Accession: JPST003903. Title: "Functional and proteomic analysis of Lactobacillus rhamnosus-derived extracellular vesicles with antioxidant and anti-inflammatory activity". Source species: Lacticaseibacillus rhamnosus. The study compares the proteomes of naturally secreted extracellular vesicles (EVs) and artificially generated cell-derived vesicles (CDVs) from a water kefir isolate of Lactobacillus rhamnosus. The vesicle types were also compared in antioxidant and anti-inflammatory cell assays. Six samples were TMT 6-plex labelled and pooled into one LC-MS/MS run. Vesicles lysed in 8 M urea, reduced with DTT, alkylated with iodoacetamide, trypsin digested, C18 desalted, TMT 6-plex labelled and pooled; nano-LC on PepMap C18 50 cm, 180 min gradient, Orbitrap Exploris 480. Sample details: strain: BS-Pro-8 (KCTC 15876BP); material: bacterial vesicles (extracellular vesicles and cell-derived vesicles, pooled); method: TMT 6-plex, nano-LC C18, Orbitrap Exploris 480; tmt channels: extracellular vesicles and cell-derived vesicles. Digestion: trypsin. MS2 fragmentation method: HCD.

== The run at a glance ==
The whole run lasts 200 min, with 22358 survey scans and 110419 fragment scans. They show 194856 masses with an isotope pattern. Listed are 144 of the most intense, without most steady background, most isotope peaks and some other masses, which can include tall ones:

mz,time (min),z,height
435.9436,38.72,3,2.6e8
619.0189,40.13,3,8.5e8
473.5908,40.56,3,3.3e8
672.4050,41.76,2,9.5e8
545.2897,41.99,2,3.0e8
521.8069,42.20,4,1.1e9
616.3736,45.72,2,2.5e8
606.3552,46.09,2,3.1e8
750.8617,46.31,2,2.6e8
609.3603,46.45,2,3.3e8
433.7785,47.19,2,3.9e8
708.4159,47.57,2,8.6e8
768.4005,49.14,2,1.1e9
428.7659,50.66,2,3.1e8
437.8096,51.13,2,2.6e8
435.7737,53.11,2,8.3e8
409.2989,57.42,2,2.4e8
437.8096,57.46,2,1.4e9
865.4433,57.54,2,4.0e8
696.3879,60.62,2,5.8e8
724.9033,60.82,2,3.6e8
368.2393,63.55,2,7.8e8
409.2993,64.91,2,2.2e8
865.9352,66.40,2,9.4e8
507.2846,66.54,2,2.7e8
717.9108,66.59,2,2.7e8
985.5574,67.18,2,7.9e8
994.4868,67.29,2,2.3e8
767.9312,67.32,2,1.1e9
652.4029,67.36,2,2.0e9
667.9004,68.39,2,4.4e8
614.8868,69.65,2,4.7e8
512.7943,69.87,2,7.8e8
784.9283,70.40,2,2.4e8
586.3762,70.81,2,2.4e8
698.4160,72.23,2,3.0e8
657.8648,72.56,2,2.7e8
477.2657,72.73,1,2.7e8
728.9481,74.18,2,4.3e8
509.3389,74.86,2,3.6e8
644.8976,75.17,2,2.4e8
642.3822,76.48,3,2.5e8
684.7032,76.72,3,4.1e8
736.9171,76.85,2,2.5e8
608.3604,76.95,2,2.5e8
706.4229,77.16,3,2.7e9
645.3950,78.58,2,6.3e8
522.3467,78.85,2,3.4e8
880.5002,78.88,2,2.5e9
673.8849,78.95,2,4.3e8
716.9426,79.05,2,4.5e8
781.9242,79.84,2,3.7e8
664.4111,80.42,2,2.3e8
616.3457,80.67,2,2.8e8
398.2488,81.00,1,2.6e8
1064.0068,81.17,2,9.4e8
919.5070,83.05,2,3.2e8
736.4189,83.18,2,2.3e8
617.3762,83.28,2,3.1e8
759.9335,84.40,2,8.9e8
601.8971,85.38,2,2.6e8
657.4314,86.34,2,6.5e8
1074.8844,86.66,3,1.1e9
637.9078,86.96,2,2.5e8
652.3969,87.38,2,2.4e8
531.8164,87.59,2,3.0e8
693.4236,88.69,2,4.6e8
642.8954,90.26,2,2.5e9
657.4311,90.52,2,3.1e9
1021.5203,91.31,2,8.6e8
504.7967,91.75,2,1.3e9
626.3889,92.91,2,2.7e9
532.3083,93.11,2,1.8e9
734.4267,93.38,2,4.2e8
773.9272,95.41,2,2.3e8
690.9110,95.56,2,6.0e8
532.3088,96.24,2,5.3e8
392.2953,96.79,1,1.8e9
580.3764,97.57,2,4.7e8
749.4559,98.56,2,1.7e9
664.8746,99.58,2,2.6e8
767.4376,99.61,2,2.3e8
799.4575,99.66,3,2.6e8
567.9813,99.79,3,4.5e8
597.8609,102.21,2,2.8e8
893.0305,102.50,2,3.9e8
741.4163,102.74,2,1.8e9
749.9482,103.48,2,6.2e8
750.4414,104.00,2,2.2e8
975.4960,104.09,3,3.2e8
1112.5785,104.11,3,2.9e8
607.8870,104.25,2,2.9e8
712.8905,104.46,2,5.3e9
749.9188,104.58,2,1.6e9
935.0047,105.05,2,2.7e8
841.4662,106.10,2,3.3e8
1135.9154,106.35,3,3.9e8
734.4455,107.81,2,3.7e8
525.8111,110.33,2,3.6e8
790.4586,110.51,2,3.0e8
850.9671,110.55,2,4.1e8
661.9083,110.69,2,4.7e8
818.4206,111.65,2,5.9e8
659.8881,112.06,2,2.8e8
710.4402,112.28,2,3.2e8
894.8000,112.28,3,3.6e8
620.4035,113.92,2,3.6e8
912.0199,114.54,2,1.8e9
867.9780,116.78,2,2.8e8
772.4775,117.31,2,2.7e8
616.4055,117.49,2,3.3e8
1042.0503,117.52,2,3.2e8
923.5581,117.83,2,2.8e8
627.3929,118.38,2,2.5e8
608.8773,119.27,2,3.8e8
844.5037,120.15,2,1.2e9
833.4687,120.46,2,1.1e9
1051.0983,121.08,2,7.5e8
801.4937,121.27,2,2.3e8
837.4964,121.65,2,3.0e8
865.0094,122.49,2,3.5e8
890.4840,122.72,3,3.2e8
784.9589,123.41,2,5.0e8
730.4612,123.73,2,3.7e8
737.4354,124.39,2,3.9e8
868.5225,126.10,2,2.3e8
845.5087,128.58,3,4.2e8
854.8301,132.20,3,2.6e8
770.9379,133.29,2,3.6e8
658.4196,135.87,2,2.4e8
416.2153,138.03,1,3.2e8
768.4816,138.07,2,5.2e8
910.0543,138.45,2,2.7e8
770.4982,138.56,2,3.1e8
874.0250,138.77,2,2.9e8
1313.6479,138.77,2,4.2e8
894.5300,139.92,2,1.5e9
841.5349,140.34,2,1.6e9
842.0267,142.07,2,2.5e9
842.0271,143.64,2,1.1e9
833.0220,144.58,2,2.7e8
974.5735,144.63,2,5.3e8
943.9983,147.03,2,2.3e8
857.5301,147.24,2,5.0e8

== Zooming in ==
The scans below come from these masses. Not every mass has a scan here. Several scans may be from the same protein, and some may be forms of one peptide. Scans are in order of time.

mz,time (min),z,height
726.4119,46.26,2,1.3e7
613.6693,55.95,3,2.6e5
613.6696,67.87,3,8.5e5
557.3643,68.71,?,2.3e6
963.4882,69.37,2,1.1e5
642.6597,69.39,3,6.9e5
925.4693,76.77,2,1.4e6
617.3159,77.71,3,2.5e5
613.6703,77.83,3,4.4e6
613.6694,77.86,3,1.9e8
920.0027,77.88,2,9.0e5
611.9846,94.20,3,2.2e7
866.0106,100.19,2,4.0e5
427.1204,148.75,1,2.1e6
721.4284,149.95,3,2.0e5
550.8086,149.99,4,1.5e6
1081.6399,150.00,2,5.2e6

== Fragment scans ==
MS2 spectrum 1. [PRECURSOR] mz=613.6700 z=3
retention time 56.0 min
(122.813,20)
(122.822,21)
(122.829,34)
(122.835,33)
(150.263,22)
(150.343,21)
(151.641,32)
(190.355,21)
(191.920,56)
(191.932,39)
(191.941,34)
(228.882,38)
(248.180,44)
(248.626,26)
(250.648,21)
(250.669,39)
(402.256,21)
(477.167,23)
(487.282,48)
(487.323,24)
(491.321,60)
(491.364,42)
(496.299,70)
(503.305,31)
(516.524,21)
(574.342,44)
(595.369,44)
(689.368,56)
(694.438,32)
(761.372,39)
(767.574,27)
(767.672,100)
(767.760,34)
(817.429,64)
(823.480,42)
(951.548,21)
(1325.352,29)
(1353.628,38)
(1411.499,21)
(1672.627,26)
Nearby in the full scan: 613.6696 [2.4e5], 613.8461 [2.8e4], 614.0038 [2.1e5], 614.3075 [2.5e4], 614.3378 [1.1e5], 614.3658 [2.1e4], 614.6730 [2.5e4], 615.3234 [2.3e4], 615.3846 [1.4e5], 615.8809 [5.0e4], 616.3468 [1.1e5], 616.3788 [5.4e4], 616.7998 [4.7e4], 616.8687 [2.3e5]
Proposed sequence: (tmt)-TATADQAQEVVAHIR, 0.99
Source protein: Triosephosphate isomerase (tpiA, A0A0J6UPB2)
Annotated peaks: y4 = 496.299; b6 = 817.429; b5 = 689.368; b4 = 574.342; y5 = 595.369; y7 = 823.480; y6 = 694.438; b3 = 503.305; b2 = 402.256; y8 = 951.548

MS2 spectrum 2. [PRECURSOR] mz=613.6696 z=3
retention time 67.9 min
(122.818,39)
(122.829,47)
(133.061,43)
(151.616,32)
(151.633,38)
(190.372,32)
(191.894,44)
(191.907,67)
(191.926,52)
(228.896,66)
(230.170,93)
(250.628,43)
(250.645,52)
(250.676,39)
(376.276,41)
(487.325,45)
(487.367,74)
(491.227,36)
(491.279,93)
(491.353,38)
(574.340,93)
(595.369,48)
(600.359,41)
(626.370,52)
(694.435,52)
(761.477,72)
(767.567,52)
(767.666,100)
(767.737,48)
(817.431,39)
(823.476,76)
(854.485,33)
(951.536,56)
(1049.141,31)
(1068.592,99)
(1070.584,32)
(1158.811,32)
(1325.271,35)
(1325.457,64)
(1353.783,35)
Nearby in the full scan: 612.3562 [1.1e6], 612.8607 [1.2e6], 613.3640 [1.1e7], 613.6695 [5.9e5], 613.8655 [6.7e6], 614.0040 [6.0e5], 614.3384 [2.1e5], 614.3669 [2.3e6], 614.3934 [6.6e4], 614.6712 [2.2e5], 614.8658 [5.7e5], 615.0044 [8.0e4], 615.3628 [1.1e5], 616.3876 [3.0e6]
The same precursor as scan 1, but 12 min later. Shared peaks include scan 1's b4, b6, y5, y6, y7 and y8.
Proposed sequence: (tmt)-TATADQAQEVVAHIR, 0.90
Source protein: Triosephosphate isomerase (tpiA, A0A0J6UPB2)
Annotated peaks: intact tag = 230.170; b4 = 574.340; y7 = 823.476; y8 = 951.536; y6 = 694.435; y5 = 595.369; b6 = 817.431

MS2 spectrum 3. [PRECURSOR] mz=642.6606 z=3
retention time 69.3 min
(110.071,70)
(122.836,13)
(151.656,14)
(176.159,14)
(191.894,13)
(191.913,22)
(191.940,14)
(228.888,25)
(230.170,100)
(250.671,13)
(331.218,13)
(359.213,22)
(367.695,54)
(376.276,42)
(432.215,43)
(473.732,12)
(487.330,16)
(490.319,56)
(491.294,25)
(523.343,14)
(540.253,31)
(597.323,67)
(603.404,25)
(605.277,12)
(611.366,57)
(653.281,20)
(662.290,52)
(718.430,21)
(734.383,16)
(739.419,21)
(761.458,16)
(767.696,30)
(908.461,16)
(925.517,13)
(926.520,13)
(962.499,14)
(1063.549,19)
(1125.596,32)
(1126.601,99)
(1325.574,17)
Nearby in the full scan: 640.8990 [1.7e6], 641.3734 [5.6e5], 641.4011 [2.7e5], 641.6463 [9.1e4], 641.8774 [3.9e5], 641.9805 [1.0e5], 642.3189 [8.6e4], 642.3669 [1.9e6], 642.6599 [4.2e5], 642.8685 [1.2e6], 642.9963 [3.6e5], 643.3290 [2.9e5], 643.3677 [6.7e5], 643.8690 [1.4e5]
Proposed sequence: (tmt)-GYFHETDEDINK(tmt), 0.99
Source protein: Triosephosphate isomerase (tpiA, A0A0J6UPB2)
Annotated peaks: intact tag = 230.170; imm. H = 110.071; b3 = 597.323; y2 = 490.319; b4^2 = 367.695; b9^2 = 662.290; b5^2 = 432.215; y1 = 376.276; b7^2 = 540.253; y3 = 603.404; y4 = 718.430; b9-18^2 = 653.281; y7 = 1063.549; b4 = 734.383; y6 = 962.499; b6-18^2 = 473.732

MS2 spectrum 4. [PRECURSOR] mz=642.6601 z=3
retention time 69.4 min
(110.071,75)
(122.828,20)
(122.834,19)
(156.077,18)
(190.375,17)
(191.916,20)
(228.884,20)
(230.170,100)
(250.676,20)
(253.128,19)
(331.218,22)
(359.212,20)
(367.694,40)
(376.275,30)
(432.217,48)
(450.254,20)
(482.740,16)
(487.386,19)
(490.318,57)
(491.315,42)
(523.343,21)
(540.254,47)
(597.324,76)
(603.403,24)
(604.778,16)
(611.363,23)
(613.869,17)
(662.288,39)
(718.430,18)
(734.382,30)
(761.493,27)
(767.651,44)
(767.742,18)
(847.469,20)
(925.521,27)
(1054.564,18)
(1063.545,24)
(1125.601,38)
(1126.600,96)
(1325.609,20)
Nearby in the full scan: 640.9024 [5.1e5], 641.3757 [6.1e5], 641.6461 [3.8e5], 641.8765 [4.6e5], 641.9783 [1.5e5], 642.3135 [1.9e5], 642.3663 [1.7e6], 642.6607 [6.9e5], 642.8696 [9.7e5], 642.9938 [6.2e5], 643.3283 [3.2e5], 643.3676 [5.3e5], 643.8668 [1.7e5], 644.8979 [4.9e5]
The same precursor as scan 3 and at about the same time. Shared peaks include that scan's b5^2, b7^2, b9^2, y1, y2, y3, y4 and y7.
Proposed sequence: (tmt)-GYFHETDEDINK(tmt), 0.99
Source protein: Triosephosphate isomerase (tpiA, A0A0J6UPB2)
Annotated peaks: intact tag = 230.170; b3 = 597.324; imm. H = 110.071; y2 = 490.318; b5^2 = 432.217; b7^2 = 540.254; b4^2 = 367.694; b9^2 = 662.288; b4 = 734.382; y1 = 376.275; y7 = 1063.545; y3 = 603.403; y5 = 847.469; b2 = 450.254; y4 = 718.430; b6^2 = 482.740; b8^2 = 604.778

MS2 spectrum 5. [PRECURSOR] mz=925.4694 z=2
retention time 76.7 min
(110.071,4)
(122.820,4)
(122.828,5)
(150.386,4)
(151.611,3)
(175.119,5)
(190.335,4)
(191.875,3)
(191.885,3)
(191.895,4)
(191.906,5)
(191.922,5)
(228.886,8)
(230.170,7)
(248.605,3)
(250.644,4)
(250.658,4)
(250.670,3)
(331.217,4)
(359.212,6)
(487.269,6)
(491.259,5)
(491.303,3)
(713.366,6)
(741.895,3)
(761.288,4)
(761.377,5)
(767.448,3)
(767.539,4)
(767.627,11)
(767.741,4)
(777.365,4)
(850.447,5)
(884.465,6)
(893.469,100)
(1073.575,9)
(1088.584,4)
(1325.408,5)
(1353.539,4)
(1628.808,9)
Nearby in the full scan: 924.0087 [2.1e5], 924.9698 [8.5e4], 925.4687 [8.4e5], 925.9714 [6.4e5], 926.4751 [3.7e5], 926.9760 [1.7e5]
Proposed sequence: (tmt)-EM(ox)GVDYVIIGHSER, 0.60
Source protein: Triosephosphate isomerase (tpiA, A0A0J6UPB2), if the peptide is right
Annotated peaks: y8-17 = 893.469; y9 = 1073.575; intact tag = 230.170; b5-64 = 713.366; b1 = 359.212; y1 = 175.119; a1 = 331.217; b5 = 777.365; b8-64 = 1088.584; imm. H = 110.071

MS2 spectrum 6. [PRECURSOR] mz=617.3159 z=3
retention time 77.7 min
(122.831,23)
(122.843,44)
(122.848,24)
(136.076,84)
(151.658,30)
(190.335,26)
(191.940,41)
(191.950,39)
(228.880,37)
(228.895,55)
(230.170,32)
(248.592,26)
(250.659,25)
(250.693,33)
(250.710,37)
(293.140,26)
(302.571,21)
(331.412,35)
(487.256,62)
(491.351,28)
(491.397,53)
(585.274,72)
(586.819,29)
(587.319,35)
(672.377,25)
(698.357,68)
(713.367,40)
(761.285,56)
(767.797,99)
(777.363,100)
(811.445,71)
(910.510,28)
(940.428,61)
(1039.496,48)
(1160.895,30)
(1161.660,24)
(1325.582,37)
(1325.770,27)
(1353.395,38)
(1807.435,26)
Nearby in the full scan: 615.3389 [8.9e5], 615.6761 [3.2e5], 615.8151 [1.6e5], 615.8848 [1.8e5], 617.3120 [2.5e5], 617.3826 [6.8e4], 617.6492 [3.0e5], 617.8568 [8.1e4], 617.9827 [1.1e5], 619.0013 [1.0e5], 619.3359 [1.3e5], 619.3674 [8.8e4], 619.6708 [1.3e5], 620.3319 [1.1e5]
Proposed sequence: (tmt)-EM(ox)GVDYVIIGHSER, 0.90
Source protein: Triosephosphate isomerase (tpiA, A0A0J6UPB2)
Annotated peaks: b5 = 777.363; imm. Y = 136.076; y5 = 585.274; y7 = 811.445; y6 = 698.357; b6 = 940.428; b7 = 1039.496; b5-64 = 713.367; intact tag = 230.170; y8 = 910.510; y5^2 = 293.140

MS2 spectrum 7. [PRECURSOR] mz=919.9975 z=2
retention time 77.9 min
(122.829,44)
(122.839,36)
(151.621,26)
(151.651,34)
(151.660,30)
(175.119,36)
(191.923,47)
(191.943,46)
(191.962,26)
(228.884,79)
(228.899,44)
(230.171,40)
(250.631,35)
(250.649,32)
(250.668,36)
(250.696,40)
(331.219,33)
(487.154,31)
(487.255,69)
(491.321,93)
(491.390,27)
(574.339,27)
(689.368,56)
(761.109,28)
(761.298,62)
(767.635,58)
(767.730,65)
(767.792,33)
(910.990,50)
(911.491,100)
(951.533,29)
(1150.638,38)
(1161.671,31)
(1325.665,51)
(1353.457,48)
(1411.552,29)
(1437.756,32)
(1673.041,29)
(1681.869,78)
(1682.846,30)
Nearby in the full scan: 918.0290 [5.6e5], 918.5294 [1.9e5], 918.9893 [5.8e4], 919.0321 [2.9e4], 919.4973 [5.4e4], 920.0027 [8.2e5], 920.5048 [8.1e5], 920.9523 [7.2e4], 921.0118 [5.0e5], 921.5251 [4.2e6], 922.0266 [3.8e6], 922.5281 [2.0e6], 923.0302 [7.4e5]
Same neutral mass as scan 1, at another charge, but 22 min later. Recurring here: scan 1's b4, b5 and y8.
Proposed sequence: (tmt)-TATADQAQEVVAHIR, 0.90
Source protein: Triosephosphate isomerase (tpiA, A0A0J6UPB2)
Annotated peaks: parent-17^2 = 911.491; b5 = 689.368; parent-18^2 = 910.990; intact tag = 230.171; y10 = 1150.638; y1 = 175.119; b1 = 331.219; y13 = 1437.756; y8 = 951.533; b4 = 574.339

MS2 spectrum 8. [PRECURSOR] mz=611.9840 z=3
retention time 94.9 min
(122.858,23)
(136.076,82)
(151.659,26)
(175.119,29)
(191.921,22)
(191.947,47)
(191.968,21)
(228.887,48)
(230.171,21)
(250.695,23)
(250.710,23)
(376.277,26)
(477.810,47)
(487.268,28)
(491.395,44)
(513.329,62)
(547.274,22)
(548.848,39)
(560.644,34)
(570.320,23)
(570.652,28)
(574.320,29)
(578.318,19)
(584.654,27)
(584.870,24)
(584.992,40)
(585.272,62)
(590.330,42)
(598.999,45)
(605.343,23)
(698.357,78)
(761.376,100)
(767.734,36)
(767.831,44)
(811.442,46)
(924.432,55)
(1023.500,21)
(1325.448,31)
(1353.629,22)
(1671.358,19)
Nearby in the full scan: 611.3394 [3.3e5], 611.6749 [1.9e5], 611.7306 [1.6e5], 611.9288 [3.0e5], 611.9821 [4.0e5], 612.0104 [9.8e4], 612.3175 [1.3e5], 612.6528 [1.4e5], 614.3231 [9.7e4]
Relative to scan 6, the neutral mass is about 16.00 Da lighter. Recurring here: that scan's y5, y6 and y7. Shifted by that mass: scan 6's b5 to 761.376, b6 to 924.432, b7 to 1023.500.
Proposed sequence: (tmt)-EMGVDYVIIGHSER, 0.99
Source protein: Triosephosphate isomerase (tpiA, A0A0J6UPB2)
Annotated peaks: b5 = 761.376; imm. Y = 136.076; y6 = 698.357; y5 = 585.272; b6 = 924.432; y7 = 811.442; y1 = 175.119; b3 = 547.274; intact tag = 230.171; b7 = 1023.500

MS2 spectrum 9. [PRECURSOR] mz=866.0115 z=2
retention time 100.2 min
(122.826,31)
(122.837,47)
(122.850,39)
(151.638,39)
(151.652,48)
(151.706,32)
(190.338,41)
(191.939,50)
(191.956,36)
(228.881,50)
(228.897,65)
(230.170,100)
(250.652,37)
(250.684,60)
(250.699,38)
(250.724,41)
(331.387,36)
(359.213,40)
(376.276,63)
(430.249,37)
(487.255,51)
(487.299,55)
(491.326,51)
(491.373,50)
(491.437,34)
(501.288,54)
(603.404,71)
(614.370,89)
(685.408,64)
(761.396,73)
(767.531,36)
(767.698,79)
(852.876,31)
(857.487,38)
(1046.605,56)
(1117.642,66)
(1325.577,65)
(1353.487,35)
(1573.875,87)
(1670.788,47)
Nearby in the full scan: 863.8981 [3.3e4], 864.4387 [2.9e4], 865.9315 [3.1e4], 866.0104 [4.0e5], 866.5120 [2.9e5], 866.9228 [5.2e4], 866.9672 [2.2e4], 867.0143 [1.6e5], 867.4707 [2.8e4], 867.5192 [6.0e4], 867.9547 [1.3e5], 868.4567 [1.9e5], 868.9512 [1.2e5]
Proposed sequence: (tmt)-EAALAGLSADQVK(tmt), 0.99
Source protein: Triosephosphate isomerase (tpiA, A0A0J6UPB2)
Annotated peaks: intact tag = 230.170; b4 = 614.370; y3 = 603.404; y9 = 1117.642; b5 = 685.408; y1 = 376.276; y8 = 1046.605; b3 = 501.288; b1 = 359.213; parent-17^2 = 857.487; b2 = 430.249

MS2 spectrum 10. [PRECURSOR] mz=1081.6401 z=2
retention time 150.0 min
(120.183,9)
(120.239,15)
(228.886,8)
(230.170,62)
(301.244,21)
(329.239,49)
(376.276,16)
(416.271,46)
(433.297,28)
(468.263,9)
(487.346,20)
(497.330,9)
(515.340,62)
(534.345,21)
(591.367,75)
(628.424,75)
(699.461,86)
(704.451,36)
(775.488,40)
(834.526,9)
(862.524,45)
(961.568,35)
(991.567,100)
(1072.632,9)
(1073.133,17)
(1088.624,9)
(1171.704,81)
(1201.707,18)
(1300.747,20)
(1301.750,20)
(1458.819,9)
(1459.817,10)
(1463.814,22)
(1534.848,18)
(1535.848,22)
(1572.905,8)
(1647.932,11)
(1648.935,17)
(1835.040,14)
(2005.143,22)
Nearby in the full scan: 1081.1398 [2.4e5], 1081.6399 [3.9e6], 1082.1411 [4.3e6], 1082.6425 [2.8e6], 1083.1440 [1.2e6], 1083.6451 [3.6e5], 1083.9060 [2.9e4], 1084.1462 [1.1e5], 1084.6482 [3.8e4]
Proposed sequence: (tmt)-VSVLAYEPIWAIGTGK(tmt), 0.99
Source protein: Triosephosphate isomerase (tpiA, A0A0J6UPB2)
Annotated peaks: b7 = 991.567; b5 = 699.461; y9 = 1171.704; y4 = 591.367; b4 = 628.424; b3 = 515.340; intact tag = 230.170; b1 = 329.239; b2 = 416.271; b6 = 862.524; y6 = 775.488; y5 = 704.451; y7 = 961.568; y2 = 433.297; y12+i = 1535.848; y11 = 1463.814; a1 = 301.244; y3 = 534.345; y10+i = 1301.750; a3 = 487.346; y10 = 1300.747; y12 = 1534.848; b9 = 1201.707; parent-17^2 = 1073.133; y13+i = 1648.935; y1 = 376.276; y13 = 1647.932; b11+i = 1459.817; internal PIWA = 468.263; b11 = 1458.819; parent-18^2 = 1072.632; b8 = 1088.624; b3-18 = 497.330; a6 = 834.526

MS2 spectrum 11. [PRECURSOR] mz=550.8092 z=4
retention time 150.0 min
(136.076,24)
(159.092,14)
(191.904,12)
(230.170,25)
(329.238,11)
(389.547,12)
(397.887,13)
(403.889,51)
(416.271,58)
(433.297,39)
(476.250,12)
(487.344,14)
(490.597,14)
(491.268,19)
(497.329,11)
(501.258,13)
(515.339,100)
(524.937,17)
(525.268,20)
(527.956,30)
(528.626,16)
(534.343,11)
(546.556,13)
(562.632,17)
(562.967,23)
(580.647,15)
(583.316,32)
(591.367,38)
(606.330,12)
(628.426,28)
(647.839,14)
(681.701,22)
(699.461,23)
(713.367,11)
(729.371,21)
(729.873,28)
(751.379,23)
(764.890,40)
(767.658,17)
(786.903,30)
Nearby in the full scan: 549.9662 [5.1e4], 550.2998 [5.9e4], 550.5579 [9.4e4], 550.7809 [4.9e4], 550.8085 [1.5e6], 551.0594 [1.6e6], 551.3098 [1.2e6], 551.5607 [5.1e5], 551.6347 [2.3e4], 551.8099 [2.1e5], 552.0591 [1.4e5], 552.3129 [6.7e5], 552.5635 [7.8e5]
Against scan 10, this peptide measures about 37.94 Da heavier. The peaks in common include that scan's b1, b2, b3, b4, b5, y2, y3 and y4.
Proposed sequence: (tmt)-VSVLAYEPIWAIGTGK(tmt) with a calcium ion in place of two protons (+37.947 Da) (unlocalised), 0.90
Source protein: Triosephosphate isomerase (tpiA, A0A0J6UPB2)
Annotated peaks: b3 = 515.339; b2 = 416.271; y2 = 433.297; y4 = 591.367; y12^2 = 786.903; b4 = 628.426; intact tag = 230.170; imm. Y = 136.076; y11^2 = 751.379; b5 = 699.461; imm. W = 159.092; a3 = 487.344; parent-17^4 = 546.556; b1 = 329.238; y3 = 534.343; b3-18 = 497.329

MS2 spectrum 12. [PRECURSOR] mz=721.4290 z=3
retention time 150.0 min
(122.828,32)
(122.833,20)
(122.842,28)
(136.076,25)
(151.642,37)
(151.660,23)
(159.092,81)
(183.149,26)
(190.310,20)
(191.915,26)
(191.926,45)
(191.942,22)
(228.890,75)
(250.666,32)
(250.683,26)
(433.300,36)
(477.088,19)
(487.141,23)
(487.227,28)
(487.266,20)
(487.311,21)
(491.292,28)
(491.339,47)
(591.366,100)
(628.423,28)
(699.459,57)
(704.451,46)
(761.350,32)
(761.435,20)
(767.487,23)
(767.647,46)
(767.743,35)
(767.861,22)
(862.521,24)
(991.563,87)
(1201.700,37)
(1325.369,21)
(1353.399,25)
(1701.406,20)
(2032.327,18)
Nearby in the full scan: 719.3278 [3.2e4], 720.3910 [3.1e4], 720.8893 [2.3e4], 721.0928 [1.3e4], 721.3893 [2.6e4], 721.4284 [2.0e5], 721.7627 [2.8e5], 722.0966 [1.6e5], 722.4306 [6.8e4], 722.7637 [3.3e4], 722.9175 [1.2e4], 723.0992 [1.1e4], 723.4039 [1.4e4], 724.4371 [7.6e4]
The same neutral mass as scan 10, in a different charge state and at about the same time. Shared peaks include scan 10's b4, b5, b6, b7, b9, y2, y4 and y5.
Proposed sequence: (tmt)-VSVLAYEPIWAIGTGK(tmt), 0.99
Source protein: Triosephosphate isomerase (tpiA, A0A0J6UPB2)
Annotated peaks: y4 = 591.366; b7 = 991.563; imm. W = 159.092; b5 = 699.459; y5 = 704.451; b9 = 1201.700; y2 = 433.300; b4 = 628.423; imm. Y = 136.076; b6 = 862.521

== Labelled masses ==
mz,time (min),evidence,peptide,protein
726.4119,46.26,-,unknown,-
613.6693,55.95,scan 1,(tmt)-TATADQAQEVVAHIR,tpiA
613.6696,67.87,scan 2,(tmt)-TATADQAQEVVAHIR,tpiA
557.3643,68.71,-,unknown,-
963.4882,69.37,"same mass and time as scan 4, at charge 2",(tmt)-GYFHETDEDINK(tmt),tpiA
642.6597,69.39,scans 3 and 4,(tmt)-GYFHETDEDINK(tmt),tpiA
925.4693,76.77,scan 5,(tmt)-EM(ox)GVDYVIIGHSER (uncertain),"tpiA, if the peptide is right"
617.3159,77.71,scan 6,(tmt)-EM(ox)GVDYVIIGHSER,tpiA
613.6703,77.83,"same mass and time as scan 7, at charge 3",(tmt)-TATADQAQEVVAHIR,tpiA
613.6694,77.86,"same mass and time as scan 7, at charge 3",(tmt)-TATADQAQEVVAHIR,tpiA
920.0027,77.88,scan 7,(tmt)-TATADQAQEVVAHIR,tpiA
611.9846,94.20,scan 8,(tmt)-EMGVDYVIIGHSER,tpiA
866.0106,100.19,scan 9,(tmt)-EAALAGLSADQVK(tmt),tpiA
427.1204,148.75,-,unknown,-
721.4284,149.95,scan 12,(tmt)-VSVLAYEPIWAIGTGK(tmt),tpiA
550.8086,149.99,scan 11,(tmt)-VSVLAYEPIWAIGTGK(tmt) + a calcium ion in place of two protons (+37.947 Da) (site open),tpiA
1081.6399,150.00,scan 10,(tmt)-VSVLAYEPIWAIGTGK(tmt),tpiA

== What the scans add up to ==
- Scans 1, 2, 3, 4, 6, 7, 8, 9, 10, 11 and 12: 5 peptides of Triosephosphate isomerase (tpiA, A0A0J6UPB2). These scans cover residues 85-98, 100-111 and 148-191 of its 251 residues. Scan 5 may belong here too.